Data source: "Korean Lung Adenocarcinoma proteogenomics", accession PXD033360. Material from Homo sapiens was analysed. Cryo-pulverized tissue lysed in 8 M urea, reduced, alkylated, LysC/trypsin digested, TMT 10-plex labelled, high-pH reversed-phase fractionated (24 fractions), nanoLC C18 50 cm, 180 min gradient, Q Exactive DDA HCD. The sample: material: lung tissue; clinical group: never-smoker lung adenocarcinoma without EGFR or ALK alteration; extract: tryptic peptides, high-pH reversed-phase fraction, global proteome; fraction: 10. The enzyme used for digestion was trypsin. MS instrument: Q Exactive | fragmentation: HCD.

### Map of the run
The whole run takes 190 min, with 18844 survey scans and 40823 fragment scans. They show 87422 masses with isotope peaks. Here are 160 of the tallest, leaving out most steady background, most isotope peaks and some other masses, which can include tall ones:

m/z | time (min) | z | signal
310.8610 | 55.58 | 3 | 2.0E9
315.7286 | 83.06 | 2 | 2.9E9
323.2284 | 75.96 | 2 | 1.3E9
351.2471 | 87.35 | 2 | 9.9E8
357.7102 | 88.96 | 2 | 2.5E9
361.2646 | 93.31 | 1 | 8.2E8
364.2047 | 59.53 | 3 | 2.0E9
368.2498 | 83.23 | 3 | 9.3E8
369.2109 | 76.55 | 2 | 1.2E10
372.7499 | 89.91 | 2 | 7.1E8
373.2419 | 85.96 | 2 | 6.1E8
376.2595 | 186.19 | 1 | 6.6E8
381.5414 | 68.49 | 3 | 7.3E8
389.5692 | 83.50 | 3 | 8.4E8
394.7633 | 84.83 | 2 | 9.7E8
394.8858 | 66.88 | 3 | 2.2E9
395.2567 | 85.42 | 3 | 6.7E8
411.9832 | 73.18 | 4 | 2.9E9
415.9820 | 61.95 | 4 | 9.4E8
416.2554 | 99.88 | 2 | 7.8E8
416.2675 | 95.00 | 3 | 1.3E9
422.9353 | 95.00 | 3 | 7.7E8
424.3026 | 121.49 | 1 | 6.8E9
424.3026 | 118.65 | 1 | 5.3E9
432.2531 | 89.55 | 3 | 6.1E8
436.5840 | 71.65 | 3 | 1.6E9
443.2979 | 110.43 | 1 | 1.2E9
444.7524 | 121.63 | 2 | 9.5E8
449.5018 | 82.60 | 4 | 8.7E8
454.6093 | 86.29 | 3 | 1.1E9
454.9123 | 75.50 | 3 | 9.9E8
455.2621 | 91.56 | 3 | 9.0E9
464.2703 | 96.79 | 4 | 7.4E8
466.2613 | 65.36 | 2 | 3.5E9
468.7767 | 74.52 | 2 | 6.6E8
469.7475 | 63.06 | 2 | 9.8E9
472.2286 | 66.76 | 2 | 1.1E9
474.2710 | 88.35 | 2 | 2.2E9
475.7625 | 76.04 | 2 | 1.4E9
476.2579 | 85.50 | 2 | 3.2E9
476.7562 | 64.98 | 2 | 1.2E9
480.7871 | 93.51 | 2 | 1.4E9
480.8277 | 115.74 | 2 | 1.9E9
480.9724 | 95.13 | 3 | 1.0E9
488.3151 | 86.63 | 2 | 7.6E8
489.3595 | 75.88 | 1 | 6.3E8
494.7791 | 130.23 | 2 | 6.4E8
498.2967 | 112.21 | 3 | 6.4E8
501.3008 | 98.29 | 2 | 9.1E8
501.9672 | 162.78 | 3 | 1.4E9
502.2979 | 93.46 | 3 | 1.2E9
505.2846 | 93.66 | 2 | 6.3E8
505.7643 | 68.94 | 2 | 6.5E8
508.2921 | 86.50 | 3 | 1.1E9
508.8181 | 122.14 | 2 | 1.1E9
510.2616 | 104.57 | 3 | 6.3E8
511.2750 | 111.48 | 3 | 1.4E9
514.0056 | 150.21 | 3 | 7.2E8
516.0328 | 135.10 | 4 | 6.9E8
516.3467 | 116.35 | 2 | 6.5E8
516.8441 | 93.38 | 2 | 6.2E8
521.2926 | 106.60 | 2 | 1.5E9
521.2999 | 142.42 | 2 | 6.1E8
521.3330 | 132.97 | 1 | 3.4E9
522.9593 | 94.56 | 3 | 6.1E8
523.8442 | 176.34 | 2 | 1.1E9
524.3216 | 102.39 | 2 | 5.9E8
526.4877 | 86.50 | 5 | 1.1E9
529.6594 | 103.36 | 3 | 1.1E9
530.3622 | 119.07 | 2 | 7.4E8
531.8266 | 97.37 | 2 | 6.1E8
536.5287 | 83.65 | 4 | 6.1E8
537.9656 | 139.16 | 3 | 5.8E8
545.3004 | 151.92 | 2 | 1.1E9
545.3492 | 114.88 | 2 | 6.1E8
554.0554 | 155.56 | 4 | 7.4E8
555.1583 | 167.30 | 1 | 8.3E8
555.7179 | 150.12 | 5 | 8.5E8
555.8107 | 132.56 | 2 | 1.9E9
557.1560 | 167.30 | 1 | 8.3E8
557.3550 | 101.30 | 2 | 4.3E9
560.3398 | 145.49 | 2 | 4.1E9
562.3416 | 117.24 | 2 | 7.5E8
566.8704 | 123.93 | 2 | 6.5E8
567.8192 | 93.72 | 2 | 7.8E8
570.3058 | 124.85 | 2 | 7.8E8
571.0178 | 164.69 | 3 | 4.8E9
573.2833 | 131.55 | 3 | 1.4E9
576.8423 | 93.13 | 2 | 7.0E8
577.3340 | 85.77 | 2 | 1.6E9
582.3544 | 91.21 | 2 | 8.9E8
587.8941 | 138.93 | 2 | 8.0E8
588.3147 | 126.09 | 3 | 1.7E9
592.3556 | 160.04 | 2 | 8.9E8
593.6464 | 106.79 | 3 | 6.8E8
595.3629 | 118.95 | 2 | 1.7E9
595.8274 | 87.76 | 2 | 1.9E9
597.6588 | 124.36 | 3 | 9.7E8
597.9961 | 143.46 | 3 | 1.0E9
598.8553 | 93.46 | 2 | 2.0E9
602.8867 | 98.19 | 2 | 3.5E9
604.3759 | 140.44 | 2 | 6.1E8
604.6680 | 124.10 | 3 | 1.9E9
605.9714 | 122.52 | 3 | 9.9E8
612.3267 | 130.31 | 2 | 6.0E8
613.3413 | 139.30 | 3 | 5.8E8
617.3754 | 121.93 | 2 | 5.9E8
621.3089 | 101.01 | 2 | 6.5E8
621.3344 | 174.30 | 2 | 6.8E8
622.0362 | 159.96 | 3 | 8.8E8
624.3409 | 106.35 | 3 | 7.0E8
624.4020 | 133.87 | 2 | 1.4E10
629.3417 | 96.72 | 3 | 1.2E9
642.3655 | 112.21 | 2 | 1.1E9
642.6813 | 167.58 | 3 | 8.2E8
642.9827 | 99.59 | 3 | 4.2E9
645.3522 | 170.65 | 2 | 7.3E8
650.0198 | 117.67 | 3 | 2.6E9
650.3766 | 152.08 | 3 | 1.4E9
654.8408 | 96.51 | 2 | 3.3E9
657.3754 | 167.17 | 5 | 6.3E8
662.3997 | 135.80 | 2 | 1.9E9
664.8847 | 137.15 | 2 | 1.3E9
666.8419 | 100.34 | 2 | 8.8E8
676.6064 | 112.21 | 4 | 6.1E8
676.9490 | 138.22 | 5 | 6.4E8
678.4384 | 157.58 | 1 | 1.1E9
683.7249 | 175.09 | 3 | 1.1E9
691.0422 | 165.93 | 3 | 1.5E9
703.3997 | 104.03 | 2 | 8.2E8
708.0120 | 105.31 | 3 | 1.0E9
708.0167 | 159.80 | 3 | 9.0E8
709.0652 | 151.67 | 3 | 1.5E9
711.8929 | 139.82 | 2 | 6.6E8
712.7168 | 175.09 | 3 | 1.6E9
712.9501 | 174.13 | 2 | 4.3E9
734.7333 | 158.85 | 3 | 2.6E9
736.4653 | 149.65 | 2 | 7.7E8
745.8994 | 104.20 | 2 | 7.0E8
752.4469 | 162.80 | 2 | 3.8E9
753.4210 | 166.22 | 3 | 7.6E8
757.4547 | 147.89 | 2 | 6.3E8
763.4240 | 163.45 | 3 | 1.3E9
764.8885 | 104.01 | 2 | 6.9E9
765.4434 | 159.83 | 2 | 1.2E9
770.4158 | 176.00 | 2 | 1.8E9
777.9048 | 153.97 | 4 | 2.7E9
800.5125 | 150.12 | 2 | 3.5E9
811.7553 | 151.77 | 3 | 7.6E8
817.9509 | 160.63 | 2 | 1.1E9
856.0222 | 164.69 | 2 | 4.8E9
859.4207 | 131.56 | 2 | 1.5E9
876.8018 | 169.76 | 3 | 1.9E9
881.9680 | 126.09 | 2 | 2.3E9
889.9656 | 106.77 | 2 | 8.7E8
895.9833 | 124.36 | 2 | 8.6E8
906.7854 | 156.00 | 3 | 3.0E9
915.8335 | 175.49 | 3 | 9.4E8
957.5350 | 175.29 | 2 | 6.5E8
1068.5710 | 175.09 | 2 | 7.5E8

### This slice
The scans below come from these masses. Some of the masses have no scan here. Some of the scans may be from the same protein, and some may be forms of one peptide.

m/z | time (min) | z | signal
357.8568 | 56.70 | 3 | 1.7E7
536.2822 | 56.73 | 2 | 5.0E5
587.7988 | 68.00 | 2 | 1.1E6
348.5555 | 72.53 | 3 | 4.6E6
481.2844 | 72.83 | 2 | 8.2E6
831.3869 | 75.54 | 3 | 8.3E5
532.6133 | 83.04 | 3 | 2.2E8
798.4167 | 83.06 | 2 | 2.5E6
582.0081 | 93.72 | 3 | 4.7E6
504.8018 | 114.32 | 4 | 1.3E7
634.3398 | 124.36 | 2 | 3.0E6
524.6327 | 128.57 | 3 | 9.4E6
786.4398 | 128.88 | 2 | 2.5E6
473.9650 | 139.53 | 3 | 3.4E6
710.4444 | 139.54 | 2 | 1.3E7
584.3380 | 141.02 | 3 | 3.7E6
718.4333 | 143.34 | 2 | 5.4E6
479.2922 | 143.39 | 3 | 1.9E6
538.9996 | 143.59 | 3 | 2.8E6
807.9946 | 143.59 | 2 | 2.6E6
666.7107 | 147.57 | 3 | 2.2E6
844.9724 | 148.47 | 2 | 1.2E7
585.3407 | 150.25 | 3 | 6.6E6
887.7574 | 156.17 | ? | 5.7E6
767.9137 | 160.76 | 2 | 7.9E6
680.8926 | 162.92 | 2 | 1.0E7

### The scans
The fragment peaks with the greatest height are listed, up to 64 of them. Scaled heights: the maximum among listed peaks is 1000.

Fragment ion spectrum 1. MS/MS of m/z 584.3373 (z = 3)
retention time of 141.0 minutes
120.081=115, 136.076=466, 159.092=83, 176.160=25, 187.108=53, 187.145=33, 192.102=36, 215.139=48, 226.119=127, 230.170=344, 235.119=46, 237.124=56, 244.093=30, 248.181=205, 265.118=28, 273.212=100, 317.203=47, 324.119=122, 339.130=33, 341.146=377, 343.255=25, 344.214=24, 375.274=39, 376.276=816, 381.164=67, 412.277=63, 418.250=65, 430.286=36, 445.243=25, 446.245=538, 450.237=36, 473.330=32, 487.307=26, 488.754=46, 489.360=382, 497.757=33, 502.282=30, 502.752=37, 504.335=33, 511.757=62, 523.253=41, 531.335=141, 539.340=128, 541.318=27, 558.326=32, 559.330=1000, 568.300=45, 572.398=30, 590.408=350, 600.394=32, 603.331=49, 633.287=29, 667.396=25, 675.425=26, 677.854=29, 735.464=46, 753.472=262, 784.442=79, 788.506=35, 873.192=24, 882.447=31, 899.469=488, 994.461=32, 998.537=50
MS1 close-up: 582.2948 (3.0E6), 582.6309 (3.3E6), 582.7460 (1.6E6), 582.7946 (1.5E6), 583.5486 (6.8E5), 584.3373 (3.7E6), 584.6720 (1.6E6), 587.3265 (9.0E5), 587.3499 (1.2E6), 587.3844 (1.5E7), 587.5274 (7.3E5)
Candidates:
  (+229.16)-SELPQDVYTIK(+229.16) (confidence 99%)
Protein: Serine/threonine-protein phosphatase 2A 56 kDa regulatory subunit delta isoform (PPP2R5D, Q14738)
Labelled peaks:
376.276  y1
489.360  y2
590.408  y3
753.472  y4
317.203  b1
446.245  b2
559.330  b3
784.442  b5
899.469  b6
998.537  b7
572.398  y3-18
735.464  y4-18
541.318  b3-18
882.447  b6-17
418.250  a2
531.335  a3
187.145  internal-TI-28
215.139  internal-TI
226.119  internal-PQ
237.124  internal-YT-28
244.093  internal-QD
265.118  internal-YT
341.146  internal-PQD
136.076  Imm-Y
230.170  whole tag

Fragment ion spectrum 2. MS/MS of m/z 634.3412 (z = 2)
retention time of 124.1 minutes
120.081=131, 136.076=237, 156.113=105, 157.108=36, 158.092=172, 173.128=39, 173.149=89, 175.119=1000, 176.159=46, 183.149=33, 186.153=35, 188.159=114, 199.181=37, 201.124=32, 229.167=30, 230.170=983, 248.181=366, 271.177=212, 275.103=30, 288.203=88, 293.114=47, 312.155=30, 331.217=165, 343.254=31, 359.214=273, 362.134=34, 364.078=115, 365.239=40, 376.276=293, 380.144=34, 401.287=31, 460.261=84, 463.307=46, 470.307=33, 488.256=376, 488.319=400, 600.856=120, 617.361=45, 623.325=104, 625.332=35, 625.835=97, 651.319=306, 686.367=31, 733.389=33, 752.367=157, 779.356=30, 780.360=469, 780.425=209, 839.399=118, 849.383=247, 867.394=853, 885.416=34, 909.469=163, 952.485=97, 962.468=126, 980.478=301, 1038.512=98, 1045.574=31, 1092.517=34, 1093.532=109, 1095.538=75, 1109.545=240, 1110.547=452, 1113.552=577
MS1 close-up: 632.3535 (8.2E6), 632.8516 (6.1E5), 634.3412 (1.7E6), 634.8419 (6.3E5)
Candidates:
  (+229.16)-EEYQ(+0.98)SLIR (confidence 99%)
Protein: Ubiquitin-fold modifier-conjugating enzyme 1 (UFC1, Q9Y3C8)
Labelled peaks:
175.119  y1
288.203  y2
401.287  y3
488.319  y4
617.361  y5
780.425  y6
909.469  y7
359.214  b1
488.256  b2
651.319  b3
780.360  b4
867.394  b5
980.478  b6
157.108  y1-18
158.092  y1-17
271.177  y2-17
470.307  y4-18
849.383  b5-18
962.468  b6-18
331.217  a1
460.261  a2
623.325  a3
752.367  a4
839.399  a5
952.485  a6
625.332  precursor-18^2
173.128  internal-SL-28
201.124  internal-SL
275.103  internal-EY-18
293.114  internal-EY
362.134  internal-YQ(+0.98)S-18
380.144  internal-YQ(+0.98)S
136.076  Imm-Y
230.170  whole tag

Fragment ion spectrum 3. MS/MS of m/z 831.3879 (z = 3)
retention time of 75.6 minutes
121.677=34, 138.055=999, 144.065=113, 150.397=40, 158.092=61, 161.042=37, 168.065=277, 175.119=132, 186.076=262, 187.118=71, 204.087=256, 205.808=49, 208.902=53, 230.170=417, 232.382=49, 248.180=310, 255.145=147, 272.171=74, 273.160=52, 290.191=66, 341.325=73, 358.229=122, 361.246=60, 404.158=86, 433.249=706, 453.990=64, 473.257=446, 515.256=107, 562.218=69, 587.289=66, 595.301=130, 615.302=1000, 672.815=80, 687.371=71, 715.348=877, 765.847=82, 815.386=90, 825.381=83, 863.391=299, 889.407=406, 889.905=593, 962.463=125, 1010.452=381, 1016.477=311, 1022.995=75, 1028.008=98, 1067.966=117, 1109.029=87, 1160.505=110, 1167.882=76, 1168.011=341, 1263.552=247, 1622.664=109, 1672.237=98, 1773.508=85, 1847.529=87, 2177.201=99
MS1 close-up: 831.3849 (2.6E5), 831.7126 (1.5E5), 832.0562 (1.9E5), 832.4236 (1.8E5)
Candidates:
  (+229.16)-QDSSSEVGEN(+0.98)GRSVDQGGGGSPR (confidence 99%)
Protein: Ubiquitin carboxyl-terminal hydrolase 24 (USP24, Q9UPU5)
Labelled peaks:
175.119  y1
272.171  y2
587.289  y7
715.348  y8
1016.477  y11
615.302  y13^2
672.815  y14^2
765.847  y16^2
815.386  y17^2
1067.966  y22^2
358.229  b1
473.257  b2
863.391  b6
962.463  b7
1263.552  b10
889.407  b15^2
1010.452  b18^2
158.092  y1-17
255.145  y2-17
825.381  precursor-18^3
230.170  whole tag
889.905  b15^2 iso1

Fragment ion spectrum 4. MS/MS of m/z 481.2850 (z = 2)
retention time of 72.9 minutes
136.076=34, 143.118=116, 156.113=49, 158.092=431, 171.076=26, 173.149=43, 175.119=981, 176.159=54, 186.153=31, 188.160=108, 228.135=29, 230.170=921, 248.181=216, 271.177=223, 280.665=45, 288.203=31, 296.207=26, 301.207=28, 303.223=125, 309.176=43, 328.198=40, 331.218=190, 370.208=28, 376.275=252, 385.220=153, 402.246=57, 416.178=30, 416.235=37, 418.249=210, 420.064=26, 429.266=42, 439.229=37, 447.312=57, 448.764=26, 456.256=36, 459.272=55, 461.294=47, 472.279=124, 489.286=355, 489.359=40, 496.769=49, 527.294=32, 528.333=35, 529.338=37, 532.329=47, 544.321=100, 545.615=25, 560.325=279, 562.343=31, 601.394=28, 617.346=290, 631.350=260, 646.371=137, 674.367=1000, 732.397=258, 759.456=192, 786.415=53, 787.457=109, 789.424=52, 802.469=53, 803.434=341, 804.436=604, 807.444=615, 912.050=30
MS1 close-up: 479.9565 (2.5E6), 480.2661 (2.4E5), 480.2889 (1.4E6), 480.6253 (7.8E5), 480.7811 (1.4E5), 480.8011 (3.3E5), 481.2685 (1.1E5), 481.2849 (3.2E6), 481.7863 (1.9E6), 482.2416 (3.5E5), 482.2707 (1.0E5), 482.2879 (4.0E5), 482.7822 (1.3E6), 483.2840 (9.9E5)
Candidates:
  (+229.16)-TSAAGGLR (confidence 99%)
Protein: Rho GTPase-activating protein 27 (ARHGAP27, Q6ZUM4)
Labelled peaks:
175.119  y1
288.203  y2
402.246  y4
544.321  y6
631.350  y7
331.218  b1
418.249  b2
489.286  b3
560.325  b4
617.346  b5
674.367  b6
787.457  b7
158.092  y1-17
271.177  y2-17
328.198  y3-17
385.220  y4-17
456.256  y5-17
527.294  y6-17
303.223  a1
461.294  a3
532.329  a4
646.371  a6
759.456  a7
472.279  precursor-18^2
228.135  internal-GGL
230.170  whole tag

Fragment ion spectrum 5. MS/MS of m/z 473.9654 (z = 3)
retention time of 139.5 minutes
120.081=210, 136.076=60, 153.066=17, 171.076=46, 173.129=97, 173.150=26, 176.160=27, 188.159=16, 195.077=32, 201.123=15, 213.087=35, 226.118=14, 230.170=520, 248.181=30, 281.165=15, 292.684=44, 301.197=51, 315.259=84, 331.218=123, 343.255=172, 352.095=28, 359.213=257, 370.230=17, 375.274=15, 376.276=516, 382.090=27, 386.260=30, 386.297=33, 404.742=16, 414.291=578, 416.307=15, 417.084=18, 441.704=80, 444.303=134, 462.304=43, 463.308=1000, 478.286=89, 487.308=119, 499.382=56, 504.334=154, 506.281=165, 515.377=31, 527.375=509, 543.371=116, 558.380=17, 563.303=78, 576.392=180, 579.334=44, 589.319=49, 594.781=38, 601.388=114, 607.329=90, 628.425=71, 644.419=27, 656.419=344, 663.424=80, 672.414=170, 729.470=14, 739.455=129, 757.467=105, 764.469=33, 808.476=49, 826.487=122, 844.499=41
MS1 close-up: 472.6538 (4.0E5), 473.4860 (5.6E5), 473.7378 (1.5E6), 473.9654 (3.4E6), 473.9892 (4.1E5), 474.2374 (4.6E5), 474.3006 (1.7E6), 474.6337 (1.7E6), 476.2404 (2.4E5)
Candidates:
  (+229.16)-IALETSLSK(+229.16) (confidence 99%)
Protein: Intercellular adhesion molecule 3 (ICAM3, P32942)
Labelled peaks:
376.276  y1
463.308  y2
576.392  y3
663.424  y4
764.469  y5
343.255  b1
414.291  b2
527.375  b3
656.419  b4
757.467  b5
844.499  b6
558.380  y3-18
739.455  b5-18
826.487  b6-18
315.259  a1
386.297  a2
499.382  a3
628.425  a4
729.470  a5
173.129  internal-SL-28
201.123  internal-SL
230.170  whole tag

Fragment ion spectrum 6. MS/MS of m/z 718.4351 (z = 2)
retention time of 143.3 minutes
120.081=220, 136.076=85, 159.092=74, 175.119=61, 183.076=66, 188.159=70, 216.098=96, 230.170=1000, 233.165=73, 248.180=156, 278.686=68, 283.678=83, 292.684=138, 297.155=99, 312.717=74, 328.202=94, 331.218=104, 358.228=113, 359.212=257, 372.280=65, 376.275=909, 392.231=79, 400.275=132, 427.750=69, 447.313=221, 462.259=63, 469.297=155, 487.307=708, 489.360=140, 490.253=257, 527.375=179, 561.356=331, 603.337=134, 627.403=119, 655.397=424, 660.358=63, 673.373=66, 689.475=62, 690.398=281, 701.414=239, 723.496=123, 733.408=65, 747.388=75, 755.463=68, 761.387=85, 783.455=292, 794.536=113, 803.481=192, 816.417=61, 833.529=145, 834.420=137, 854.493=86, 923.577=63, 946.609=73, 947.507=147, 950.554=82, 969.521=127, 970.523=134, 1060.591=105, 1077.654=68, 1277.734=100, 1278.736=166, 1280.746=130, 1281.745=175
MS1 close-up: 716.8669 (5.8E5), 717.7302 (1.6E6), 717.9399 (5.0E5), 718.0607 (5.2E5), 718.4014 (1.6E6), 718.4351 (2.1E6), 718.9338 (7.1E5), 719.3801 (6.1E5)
Candidates:
  (+229.16)-EMLGSSLIK(+229.16) (confidence 99%)
Protein: Ubiquitin carboxyl-terminal hydrolase 24 (USP24, Q9UPU5)
Labelled peaks:
376.275  y1
489.360  y2
689.475  y4
833.529  y6
946.609  y7
1077.654  y8
359.212  b1
490.253  b2
603.337  b3
660.358  b4
747.388  b5
834.420  b6
947.507  b7
1060.591  b8
816.417  b6-18
331.218  a1
462.259  a2
230.170  whole tag

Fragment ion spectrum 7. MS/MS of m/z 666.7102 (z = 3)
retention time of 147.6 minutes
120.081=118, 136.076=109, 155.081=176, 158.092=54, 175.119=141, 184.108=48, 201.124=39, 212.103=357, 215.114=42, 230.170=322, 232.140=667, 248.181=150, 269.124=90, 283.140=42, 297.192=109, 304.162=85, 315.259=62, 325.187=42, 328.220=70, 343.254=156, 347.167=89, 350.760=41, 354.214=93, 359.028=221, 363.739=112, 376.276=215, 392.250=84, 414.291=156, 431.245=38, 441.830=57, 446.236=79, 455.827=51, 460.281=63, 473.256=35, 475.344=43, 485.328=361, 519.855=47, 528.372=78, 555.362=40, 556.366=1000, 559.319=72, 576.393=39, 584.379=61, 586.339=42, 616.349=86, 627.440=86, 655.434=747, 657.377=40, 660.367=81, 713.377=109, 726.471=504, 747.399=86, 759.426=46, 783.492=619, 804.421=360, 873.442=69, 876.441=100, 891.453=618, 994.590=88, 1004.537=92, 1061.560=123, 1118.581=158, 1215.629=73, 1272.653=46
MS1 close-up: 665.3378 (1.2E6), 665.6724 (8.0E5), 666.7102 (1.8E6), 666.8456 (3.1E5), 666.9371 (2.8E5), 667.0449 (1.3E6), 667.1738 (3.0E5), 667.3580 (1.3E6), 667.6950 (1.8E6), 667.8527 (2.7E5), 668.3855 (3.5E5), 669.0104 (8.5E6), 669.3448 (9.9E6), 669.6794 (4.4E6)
Candidates:
  (+229.16)-LAAAVAGPGGLSGSTLVDGR (confidence 99%)
Protein: Ubiquitin carboxyl-terminal hydrolase 24 (USP24, Q9UPU5)
Labelled peaks:
175.119  y1
232.140  y2
347.167  y3
446.236  y4
559.319  y5
660.367  y6
747.399  y7
804.421  y8
891.453  y9
1004.537  y10
1061.560  y11
1118.581  y12
1215.629  y13
1272.653  y14
343.254  b1
414.291  b2
485.328  b3
556.366  b4
655.434  b5
726.471  b6
783.492  b7
994.590  b10
158.092  y1-17
215.114  y2-17
873.442  y9-18
713.377  y16-17^2
315.259  a1
528.372  a4
627.440  a5
155.081  internal-GP
201.124  internal-LS
212.103  internal-GPG
269.124  internal-GPGG
283.140  internal-AGPG
325.187  internal-VAGP
230.170  whole tag

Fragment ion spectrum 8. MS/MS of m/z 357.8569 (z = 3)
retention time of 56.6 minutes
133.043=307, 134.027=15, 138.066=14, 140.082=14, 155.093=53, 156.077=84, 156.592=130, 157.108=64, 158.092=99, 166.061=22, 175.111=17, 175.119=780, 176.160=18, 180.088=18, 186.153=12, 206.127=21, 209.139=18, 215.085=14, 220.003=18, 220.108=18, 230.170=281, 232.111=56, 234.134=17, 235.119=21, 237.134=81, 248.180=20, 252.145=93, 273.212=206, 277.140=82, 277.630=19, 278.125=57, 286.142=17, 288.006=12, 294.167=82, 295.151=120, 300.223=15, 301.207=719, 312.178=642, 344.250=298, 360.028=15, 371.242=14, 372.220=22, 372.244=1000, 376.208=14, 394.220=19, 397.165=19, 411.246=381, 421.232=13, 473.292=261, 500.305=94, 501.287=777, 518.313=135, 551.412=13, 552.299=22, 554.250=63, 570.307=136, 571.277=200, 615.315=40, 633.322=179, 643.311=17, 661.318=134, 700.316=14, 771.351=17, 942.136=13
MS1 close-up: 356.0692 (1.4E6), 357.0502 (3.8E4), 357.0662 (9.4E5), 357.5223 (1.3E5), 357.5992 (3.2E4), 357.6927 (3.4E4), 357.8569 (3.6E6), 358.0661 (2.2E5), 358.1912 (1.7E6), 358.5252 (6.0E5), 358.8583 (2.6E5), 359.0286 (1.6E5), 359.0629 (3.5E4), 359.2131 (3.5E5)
Candidates:
  (+229.16)-AAEC(+57.02)VHR (confidence 99%)
Protein: Nidogen-1 (NID1, P14543)
Labelled peaks:
175.119  y1
312.178  y2
156.592  y2^2
411.246  y3
206.127  y3^2
571.277  y4
286.142  y4^2
700.316  y5
771.351  y6
301.207  b1
372.244  b2
501.287  b3
661.318  b4
157.108  y1-18
158.092  y1-17
294.167  y2-18
295.151  y2-17
394.220  y3-17
554.250  y4-17
277.630  y4-17^2
643.311  b4-18
273.212  a1
344.250  a2
473.292  a3
633.322  a4
209.139  internal-VH-28
237.134  internal-VH
397.165  internal-C(+57.02)VH
133.043  Imm-C(cam)
230.170  whole tag

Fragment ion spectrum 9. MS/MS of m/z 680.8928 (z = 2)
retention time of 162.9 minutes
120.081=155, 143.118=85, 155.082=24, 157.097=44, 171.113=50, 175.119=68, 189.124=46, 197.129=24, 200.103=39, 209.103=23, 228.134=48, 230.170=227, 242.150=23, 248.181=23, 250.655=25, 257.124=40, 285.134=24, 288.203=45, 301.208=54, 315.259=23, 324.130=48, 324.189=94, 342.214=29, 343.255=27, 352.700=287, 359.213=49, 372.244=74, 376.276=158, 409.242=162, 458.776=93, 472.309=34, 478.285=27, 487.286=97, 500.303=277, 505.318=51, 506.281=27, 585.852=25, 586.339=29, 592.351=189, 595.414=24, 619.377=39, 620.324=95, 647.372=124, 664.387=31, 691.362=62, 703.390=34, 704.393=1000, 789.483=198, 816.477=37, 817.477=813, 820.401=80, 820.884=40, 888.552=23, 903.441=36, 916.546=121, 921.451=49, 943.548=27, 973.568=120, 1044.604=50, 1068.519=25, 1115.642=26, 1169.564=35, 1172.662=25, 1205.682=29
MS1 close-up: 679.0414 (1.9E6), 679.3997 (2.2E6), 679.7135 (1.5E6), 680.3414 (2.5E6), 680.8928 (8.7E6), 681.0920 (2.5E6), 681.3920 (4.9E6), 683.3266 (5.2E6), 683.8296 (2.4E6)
Candidates:
  (+229.16)-AAQFGLVGAAGLG (confidence 99%)
Protein: Elastin (ELN, P15502)
Labelled peaks:
189.124  y2
301.208  b1
372.244  b2
500.303  b3
647.372  b4
704.393  b5
817.477  b6
916.546  b7
973.568  b8
1044.604  b9
1115.642  b10
1172.662  b11
171.113  y2-18
228.134  y3-18
472.309  a3
619.377  a4
789.483  a6
888.552  a7
157.097  internal-VG
200.103  internal-AQ
242.150  internal-AGL
257.124  internal-GAAG
120.081  Imm-F
230.170  whole tag

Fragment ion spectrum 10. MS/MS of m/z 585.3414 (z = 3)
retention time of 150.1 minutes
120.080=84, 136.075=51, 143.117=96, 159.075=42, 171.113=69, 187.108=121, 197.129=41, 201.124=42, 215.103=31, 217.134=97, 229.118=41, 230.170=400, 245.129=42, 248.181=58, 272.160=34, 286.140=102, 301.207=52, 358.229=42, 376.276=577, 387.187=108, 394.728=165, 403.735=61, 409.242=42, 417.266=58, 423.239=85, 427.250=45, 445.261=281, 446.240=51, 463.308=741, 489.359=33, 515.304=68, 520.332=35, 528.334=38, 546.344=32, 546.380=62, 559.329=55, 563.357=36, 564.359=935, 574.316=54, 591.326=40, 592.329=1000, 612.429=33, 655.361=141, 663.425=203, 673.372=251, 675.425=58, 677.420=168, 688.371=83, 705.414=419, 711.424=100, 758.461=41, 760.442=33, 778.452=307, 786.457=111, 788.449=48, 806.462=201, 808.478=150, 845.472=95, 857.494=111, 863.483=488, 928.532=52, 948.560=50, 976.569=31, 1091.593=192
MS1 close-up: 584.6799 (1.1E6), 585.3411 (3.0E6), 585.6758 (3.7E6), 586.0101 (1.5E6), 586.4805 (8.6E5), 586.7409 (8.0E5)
Candidates:
  (+229.16)-AGSFITGIDVTSK(+229.16) (confidence 99%)
Protein: Nuclear cap-binding protein subunit 3 (NCBP3, Q53F19)
Labelled peaks:
376.276  y1
463.308  y2
564.359  y3
663.425  y4
778.452  y5
948.560  y7
301.207  b1
358.229  b2
445.261  b3
592.329  b4
705.414  b5
806.462  b6
863.483  b7
976.569  b8
1091.593  b9
546.344  y3-18
760.442  y5-18
427.250  b3-18
574.316  b4-18
788.449  b6-18
845.472  b7-18
417.266  a3
677.420  a5
143.117  internal-GI-28
159.075  internal-TG
171.113  internal-GI
187.108  internal-DV-28
201.124  internal-VT
215.103  internal-DV
229.118  internal-ID
272.160  internal-ITG
286.140  internal-GID
387.187  internal-TGID
120.080  Imm-F
230.170  whole tag

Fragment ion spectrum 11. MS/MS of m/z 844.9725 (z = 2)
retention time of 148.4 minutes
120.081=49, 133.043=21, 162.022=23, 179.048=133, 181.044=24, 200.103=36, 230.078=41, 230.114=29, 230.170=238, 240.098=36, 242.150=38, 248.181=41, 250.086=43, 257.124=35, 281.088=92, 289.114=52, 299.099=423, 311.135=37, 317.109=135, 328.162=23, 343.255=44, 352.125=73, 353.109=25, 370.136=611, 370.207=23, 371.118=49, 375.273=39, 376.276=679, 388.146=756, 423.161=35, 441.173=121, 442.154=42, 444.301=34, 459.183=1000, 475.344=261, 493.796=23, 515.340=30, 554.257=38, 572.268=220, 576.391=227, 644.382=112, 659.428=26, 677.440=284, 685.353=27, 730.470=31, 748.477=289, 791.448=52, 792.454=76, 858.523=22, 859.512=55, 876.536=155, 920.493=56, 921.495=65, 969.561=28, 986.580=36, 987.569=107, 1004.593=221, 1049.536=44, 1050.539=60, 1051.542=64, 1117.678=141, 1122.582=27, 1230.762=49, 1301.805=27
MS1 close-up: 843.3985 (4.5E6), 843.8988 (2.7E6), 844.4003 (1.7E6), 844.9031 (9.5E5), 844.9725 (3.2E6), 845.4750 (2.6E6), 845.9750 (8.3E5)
Candidates: no reliable match

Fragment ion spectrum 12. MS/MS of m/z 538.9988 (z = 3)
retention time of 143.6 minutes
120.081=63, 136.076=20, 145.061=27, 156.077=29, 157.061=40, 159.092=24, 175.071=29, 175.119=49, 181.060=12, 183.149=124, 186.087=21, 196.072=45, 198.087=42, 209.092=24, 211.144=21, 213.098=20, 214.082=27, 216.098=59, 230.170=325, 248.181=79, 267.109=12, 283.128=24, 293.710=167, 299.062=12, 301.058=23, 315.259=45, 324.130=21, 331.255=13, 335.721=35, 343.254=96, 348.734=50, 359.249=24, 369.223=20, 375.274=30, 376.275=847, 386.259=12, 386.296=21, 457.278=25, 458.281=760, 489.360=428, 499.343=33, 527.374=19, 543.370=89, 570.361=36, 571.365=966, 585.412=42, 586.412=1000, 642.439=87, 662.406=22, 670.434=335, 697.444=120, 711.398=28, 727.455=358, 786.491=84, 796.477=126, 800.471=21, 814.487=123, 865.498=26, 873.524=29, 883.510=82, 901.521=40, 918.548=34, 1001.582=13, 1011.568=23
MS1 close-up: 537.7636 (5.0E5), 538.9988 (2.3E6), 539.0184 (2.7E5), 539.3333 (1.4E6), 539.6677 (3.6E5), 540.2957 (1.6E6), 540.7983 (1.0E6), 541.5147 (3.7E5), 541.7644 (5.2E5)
Candidates:
  (+229.16)-LDLVGSSQPIK(+229.16) (confidence 99%)
Protein: Ubiquitin carboxyl-terminal hydrolase 24 (USP24, Q9UPU5)
Labelled peaks:
376.275  y1
489.360  y2
586.412  y3
293.710  y3^2
343.254  b1
458.281  b2
571.365  b3
670.434  b4
727.455  b5
814.487  b6
901.521  b7
359.249  y1-17
697.444  y4-17
796.477  b6-18
883.510  b7-18
1011.568  b8-18
315.259  a1
543.370  a3
642.439  a4
786.491  a6
873.524  a7
145.061  internal-GS
157.061  internal-SS-18
175.071  internal-SS
183.149  internal-PI-28
198.087  internal-SQ-18
211.144  internal-PI
216.098  internal-SQ
230.170  whole tag

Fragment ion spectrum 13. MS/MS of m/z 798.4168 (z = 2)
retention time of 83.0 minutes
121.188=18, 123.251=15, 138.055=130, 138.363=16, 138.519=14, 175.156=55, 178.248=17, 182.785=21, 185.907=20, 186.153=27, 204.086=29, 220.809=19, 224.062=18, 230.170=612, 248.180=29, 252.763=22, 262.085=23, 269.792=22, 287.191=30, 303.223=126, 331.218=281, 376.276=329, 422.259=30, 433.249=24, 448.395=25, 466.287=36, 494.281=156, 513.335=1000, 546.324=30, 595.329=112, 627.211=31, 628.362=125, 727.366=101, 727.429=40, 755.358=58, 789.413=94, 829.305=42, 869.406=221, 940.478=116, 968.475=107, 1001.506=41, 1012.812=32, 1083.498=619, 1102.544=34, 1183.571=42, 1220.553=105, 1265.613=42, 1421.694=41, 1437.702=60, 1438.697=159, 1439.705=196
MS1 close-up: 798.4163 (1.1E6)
Candidates:
  (+229.16)-TYTC(+57.02)NVDHK(+229.16) (confidence 99%)
Protein: Immunoglobulin heavy constant gamma 4 (IGHG4, P01861) (or a close relative)
Labelled peaks:
376.276  y1
513.335  y2
628.362  y3
727.429  y4
1001.506  y6
1102.544  y7
1265.613  y8
331.218  b1
494.281  b2
595.329  b3
755.358  b4
869.406  b5
968.475  b6
1083.498  b7
1220.553  b8
303.223  a1
466.287  a2
727.366  a4
940.478  a6
789.413  precursor-18^2
262.085  internal-TC(+57.02)
230.170  whole tag

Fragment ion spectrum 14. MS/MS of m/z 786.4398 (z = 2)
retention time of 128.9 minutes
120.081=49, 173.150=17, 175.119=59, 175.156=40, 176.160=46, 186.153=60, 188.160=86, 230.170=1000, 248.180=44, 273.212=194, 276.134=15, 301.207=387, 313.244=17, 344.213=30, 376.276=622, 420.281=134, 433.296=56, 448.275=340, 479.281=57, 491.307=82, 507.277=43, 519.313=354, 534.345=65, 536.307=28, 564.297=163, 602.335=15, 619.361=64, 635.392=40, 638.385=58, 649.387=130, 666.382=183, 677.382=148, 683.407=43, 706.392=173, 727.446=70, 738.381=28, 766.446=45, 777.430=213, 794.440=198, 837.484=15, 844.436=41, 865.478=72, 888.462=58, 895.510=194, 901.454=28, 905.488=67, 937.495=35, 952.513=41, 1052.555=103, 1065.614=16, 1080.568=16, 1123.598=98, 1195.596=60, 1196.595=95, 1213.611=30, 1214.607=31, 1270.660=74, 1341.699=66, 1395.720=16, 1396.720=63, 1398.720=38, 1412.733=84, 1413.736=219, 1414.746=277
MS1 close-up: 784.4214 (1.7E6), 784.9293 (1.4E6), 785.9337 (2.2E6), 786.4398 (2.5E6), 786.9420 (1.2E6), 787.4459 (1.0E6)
Candidates:
  (+229.16)-GGYGLPYTTGK(+229.16) (confidence 90%)
Protein: Elastin (ELN, P15502)
Labelled peaks:
376.276  y1
433.296  y2
534.345  y3
635.392  y4
895.510  y6
1065.614  y8
344.213  b2
507.277  b3
564.297  b4
677.382  b5
937.495  b7
479.281  a3
536.307  a4
649.387  a5
230.170  whole tag
Probably co-isolated: (+229.16)-AFAFQASQDK(+229.16)/2 at m/z 785.94, with b2 448.275, b3 519.313, y3 619.361, b4 666.382, y4 706.392, y5 777.430, b5 794.440, b6 865.478, y6 905.488, b7 952.513, y7 1052.555, b8 1080.568, y8 1123.598, b9 1195.596, y9 1270.660

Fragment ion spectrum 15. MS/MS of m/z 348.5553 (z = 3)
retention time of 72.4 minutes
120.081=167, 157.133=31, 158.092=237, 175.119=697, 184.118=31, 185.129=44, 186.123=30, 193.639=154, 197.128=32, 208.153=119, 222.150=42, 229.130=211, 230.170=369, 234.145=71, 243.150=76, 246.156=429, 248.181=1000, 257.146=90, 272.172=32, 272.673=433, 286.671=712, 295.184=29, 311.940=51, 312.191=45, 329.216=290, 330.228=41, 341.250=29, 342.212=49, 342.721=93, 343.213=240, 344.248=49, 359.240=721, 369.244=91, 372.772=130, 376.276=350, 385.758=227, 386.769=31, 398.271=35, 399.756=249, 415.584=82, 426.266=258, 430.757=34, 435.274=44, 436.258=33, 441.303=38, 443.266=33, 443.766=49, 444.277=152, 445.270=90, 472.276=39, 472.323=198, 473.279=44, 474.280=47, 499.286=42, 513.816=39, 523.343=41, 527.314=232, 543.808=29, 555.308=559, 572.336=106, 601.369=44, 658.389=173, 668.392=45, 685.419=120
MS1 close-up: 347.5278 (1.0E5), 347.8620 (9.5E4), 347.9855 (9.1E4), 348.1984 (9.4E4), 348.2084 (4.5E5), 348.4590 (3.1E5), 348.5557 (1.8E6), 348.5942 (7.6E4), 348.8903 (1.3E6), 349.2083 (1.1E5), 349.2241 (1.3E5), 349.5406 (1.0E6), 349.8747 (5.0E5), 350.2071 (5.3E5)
Candidates:
  (+229.16)-RGEILAR (confidence 99%)
Protein: VPS35 endosomal protein-sorting factor-like (VPS35L, Q7Z3J2)
Labelled peaks:
175.119  y1
246.156  y2
359.240  y3
472.323  y4
601.369  y5
658.389  y6
193.639  b1^2
222.150  b2^2
572.336  b3
286.671  b3^2
685.419  b4
343.213  b4^2
399.756  b5^2
435.274  b6^2
158.092  y1-17
229.130  y2-17
342.212  y3-17
426.266  b2-17
555.308  b3-17
668.392  b4-17
157.133  internal-LA-28
185.129  internal-LA
230.170  whole tag

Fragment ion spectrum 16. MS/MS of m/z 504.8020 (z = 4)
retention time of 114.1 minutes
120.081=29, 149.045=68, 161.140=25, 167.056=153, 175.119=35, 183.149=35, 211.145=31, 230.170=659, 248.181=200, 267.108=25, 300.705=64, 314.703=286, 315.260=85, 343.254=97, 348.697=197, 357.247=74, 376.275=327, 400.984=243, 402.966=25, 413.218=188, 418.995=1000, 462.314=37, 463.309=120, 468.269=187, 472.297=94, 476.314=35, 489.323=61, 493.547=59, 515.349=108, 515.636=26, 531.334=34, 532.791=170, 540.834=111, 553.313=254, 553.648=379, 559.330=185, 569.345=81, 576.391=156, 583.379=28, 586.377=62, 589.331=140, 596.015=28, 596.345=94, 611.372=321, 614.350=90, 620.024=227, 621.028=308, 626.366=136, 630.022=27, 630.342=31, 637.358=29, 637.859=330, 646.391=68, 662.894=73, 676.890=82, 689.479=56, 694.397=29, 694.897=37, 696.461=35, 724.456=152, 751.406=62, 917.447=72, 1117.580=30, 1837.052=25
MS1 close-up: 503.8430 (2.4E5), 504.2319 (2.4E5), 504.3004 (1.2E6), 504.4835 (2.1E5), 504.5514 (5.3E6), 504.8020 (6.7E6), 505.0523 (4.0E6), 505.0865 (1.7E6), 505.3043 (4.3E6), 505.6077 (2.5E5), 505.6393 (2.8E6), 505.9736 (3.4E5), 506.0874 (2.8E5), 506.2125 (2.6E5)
Candidates:
  (+229.16)-IERLPLEGNTMRK(+229.16) as its M+1 isotope (confidence 99%)
Protein: Nidogen-1 (NID1, P14543)
Labelled peaks:
376.275  y1
468.269  y6^2
532.791  y7^2
589.331  y8^2
637.859  y9^2
694.397  y10^2
343.254  b1
472.297  b2
314.703  b3^2
476.314  b6^2
540.834  b7^2
569.345  b8^2
626.366  b9^2
676.890  b10^2
515.349  y2-17
646.391  y3-17
611.372  b3-17
724.456  b4-17
315.260  a1
230.170  whole tag
694.897  y10^2 iso1

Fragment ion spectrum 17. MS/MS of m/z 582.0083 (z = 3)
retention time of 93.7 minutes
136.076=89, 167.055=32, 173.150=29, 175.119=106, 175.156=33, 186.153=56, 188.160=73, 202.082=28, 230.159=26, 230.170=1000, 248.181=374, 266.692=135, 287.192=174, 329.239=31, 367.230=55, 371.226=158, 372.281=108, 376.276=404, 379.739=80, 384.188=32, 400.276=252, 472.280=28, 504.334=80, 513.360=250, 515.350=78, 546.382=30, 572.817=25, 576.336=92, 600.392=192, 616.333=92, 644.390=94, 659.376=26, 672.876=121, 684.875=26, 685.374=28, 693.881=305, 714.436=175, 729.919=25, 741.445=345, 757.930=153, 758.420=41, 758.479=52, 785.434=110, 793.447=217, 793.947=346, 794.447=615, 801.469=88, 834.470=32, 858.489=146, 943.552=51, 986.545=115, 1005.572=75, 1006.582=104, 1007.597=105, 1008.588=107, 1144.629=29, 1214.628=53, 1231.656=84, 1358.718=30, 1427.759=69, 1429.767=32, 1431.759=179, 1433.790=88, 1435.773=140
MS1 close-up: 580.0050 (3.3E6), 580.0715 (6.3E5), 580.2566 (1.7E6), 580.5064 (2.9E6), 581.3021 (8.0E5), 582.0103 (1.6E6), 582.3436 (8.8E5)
Candidates:
  (+229.16)-GLLSNSGQPERK(+229.16) (confidence 99%)
Protein: Ras GTPase-activating protein-binding protein 2 (G3BP2, Q9UN86)
Labelled peaks:
376.276  y1
266.692  y2^2
758.479  y4
379.739  y4^2
943.552  y6
472.280  y6^2
1144.629  y8
572.817  y8^2
1231.656  y9
616.333  y9^2
672.876  y10^2
287.192  b1
400.276  b2
513.360  b3
600.392  b4
714.436  b5
801.469  b6
858.489  b7
986.545  b8
684.875  b11^2
515.350  y2-17
644.390  y3-17
741.445  y4-17
371.226  y4-17^2
1214.628  y9-17
372.281  a2
576.336  precursor-17^3
202.082  internal-SN
230.170  whole tag
685.374  b11^2 iso1

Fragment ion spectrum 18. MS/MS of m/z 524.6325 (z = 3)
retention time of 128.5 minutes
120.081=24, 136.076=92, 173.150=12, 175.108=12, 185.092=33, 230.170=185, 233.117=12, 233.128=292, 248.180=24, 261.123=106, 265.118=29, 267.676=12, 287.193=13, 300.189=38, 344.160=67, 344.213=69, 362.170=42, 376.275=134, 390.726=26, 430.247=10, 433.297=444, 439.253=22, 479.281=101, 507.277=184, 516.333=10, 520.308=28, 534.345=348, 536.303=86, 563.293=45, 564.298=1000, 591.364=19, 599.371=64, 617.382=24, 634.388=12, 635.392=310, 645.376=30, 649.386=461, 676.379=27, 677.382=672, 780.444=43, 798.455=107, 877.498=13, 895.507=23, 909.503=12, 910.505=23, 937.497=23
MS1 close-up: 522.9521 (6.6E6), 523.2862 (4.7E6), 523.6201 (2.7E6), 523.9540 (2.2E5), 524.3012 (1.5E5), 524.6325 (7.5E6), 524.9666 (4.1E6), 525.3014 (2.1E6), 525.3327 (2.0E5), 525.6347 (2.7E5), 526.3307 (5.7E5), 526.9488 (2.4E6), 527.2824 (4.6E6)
Same neutral mass as scan 14, at another charge and at about the same time. The peaks in common include that scan's b4, b5, b7, y1, y2, y3, y4 and y6.
Candidates:
  (+229.16)-GGYGLPYTTGK(+229.16) (confidence 99%)
Protein: Elastin (ELN, P15502)
Labelled peaks:
376.275  y1
433.297  y2
534.345  y3
267.676  y3^2
635.392  y4
798.455  y5
895.507  y6
287.193  b1
344.213  b2
507.277  b3
564.298  b4
677.382  b5
937.497  b7
516.333  y3-18
617.382  y4-18
780.444  y5-18
390.726  y5-18^2
877.498  y6-18
439.253  y6-18^2
479.281  a3
536.303  a4
649.386  a5
909.503  a7
233.128  internal-PY-28
261.123  internal-PY
265.118  internal-YT
344.160  internal-PYT-18
362.170  internal-PYT
136.076  Imm-Y
230.170  whole tag

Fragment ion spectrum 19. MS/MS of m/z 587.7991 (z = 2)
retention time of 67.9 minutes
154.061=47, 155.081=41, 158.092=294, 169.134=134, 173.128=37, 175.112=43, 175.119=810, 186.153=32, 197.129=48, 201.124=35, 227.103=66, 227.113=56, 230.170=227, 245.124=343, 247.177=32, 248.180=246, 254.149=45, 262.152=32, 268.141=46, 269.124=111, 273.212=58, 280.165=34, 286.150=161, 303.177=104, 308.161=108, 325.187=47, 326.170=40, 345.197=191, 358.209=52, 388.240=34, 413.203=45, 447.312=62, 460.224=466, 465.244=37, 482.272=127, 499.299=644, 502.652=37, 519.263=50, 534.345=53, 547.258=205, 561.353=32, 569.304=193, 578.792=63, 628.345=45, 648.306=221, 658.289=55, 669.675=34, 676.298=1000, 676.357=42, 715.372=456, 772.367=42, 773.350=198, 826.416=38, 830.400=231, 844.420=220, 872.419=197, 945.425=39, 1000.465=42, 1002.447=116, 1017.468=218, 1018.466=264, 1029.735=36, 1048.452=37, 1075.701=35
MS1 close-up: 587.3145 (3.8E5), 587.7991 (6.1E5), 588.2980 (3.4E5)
Candidates:
  (+229.16)-DDSEPVQR (confidence 99%)
Protein: Ras GTPase-activating protein-binding protein 2 (G3BP2, Q9UN86)
Labelled peaks:
175.119  y1
303.177  y2
499.299  y4
628.345  y5
715.372  y6
830.400  y7
345.197  b1
460.224  b2
547.258  b3
676.298  b4
773.350  b5
872.419  b6
158.092  y1-17
286.150  y2-17
482.272  y4-17
658.289  b4-18
519.263  a3
648.306  a4
844.420  a6
578.792  precursor-18^2
169.134  internal-PV-28
197.129  internal-PV
227.103  internal-EP
308.161  internal-EPV-18
325.187  internal-PVQ
326.170  internal-EPV
413.203  internal-SEPV
230.170  whole tag

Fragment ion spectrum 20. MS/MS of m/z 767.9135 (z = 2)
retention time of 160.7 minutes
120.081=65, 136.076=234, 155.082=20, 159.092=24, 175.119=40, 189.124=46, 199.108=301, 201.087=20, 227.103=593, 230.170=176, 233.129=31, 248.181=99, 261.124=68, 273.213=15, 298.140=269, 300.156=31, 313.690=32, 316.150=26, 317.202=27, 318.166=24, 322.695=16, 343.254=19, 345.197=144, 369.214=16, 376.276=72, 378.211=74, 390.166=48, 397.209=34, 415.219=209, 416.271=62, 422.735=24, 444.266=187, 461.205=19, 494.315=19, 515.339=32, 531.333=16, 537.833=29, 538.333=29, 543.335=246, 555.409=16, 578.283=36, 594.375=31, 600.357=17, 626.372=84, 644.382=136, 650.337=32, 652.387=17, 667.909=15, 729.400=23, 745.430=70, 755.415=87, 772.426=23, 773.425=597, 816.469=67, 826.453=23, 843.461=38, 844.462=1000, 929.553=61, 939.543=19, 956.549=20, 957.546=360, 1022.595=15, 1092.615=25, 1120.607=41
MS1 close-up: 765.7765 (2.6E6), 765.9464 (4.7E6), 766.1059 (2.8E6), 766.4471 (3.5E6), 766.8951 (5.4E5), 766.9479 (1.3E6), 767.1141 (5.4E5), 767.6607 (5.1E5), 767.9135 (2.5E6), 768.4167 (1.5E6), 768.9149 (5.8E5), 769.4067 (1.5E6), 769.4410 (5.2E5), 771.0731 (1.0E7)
Candidates:
  (+229.16)-DVVTEAIYPEAV (confidence 99%)
Protein: Serine/threonine-protein phosphatase 2A 56 kDa regulatory subunit delta isoform (PPP2R5D, Q14738)
Labelled peaks:
189.124  y2
318.166  y3
415.219  y4
578.283  y5
345.197  b1
444.266  b2
543.335  b3
644.382  b4
773.425  b5
844.462  b6
957.546  b7
1120.607  b8
300.156  y3-18
397.209  y4-18
626.372  b4-18
755.415  b5-18
826.453  b6-18
939.543  b7-18
317.202  a1
416.271  a2
515.339  a3
745.430  a5
816.469  a6
929.553  a7
1092.615  a8
199.108  internal-PE-28
201.087  internal-EA
227.103  internal-PE
233.129  internal-YP-28
261.124  internal-YP
298.140  internal-PEA
390.166  internal-YPE
461.205  internal-YPEA
136.076  Imm-Y
230.170  whole tag

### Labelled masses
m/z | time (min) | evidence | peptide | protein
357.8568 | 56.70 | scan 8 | (+229.16)-AAEC(+57.02)VHR | NID1
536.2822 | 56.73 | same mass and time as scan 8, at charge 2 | (+229.16)-AAEC(+57.02)VHR | NID1
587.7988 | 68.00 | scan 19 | (+229.16)-DDSEPVQR | G3BP2
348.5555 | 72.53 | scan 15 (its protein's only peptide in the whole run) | (+229.16)-RGEILAR | VPS35L (rests on one peptide)
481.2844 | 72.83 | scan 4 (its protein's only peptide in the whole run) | (+229.16)-TSAAGGLR | ARHGAP27 (rests on one peptide)
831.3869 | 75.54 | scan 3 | (+229.16)-QDSSSEVGEN(+0.98)GRSVDQGGGGSPR | USP24
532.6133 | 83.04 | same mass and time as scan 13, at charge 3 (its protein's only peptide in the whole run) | (+229.16)-TYTC(+57.02)NVDHK(+229.16) | IGHG4 (or a close relative) (rests on one peptide)
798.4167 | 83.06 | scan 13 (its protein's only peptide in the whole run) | (+229.16)-TYTC(+57.02)NVDHK(+229.16) | IGHG4 (or a close relative) (rests on one peptide)
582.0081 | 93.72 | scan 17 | (+229.16)-GLLSNSGQPERK(+229.16) | G3BP2
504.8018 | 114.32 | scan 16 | (+229.16)-IERLPLEGNTMRK(+229.16) as its M+1 isotope | NID1
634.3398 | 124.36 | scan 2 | (+229.16)-EEYQ(+0.98)SLIR | UFC1
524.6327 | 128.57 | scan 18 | (+229.16)-GGYGLPYTTGK(+229.16) | ELN
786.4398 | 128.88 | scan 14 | (+229.16)-GGYGLPYTTGK(+229.16) | ELN
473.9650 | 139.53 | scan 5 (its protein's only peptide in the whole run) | (+229.16)-IALETSLSK(+229.16) | ICAM3 (rests on one peptide)
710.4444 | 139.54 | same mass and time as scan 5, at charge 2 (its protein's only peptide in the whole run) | (+229.16)-IALETSLSK(+229.16) | ICAM3 (rests on one peptide)
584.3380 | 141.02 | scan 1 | (+229.16)-SELPQDVYTIK(+229.16) | PPP2R5D
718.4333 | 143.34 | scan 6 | (+229.16)-EMLGSSLIK(+229.16) | USP24
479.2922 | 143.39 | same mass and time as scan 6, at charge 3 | (+229.16)-EMLGSSLIK(+229.16) | USP24
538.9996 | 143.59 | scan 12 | (+229.16)-LDLVGSSQPIK(+229.16) | USP24
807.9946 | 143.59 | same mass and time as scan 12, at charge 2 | (+229.16)-LDLVGSSQPIK(+229.16) | USP24
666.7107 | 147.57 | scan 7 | (+229.16)-LAAAVAGPGGLSGSTLVDGR | USP24
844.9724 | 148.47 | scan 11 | no label | -
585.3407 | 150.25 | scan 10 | (+229.16)-AGSFITGIDVTSK(+229.16) | NCBP3
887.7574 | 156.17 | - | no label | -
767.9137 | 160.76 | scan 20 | (+229.16)-DVVTEAIYPEAV | PPP2R5D
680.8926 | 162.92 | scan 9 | (+229.16)-AAQFGLVGAAGLG | ELN

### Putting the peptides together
- Scans 1 and 20: 2 peptides of Serine/threonine-protein phosphatase 2A 56 kDa regulatory subunit delta isoform (PPP2R5D, Q14738). These scans cover residues 161-172 and 573-583 of its 602 residues.
- Scans 3, 6, 7 and 12: 4 peptides of Ubiquitin carboxyl-terminal hydrolase 24 (USP24, Q9UPU5). These scans cover residues 682-701, 1346-1356, 1585-1593 and 1923-1945 of its 2620 residues.
- Scans 8 and 16: 2 peptides of Nidogen-1 (NID1, P14543). These scans cover residues 134-140 and 954-966 of its 1247 residues.
- Scans 9, 14 and 18: 2 peptides of Elastin (ELN, P15502). These scans cover residues 215-225 and 698-710 of its 786 residues.
- Scans 17 and 19: 2 peptides of Ras GTPase-activating protein-binding protein 2 (G3BP2, Q9UN86). These scans cover residues 96-107 and 380-387 of its 482 residues.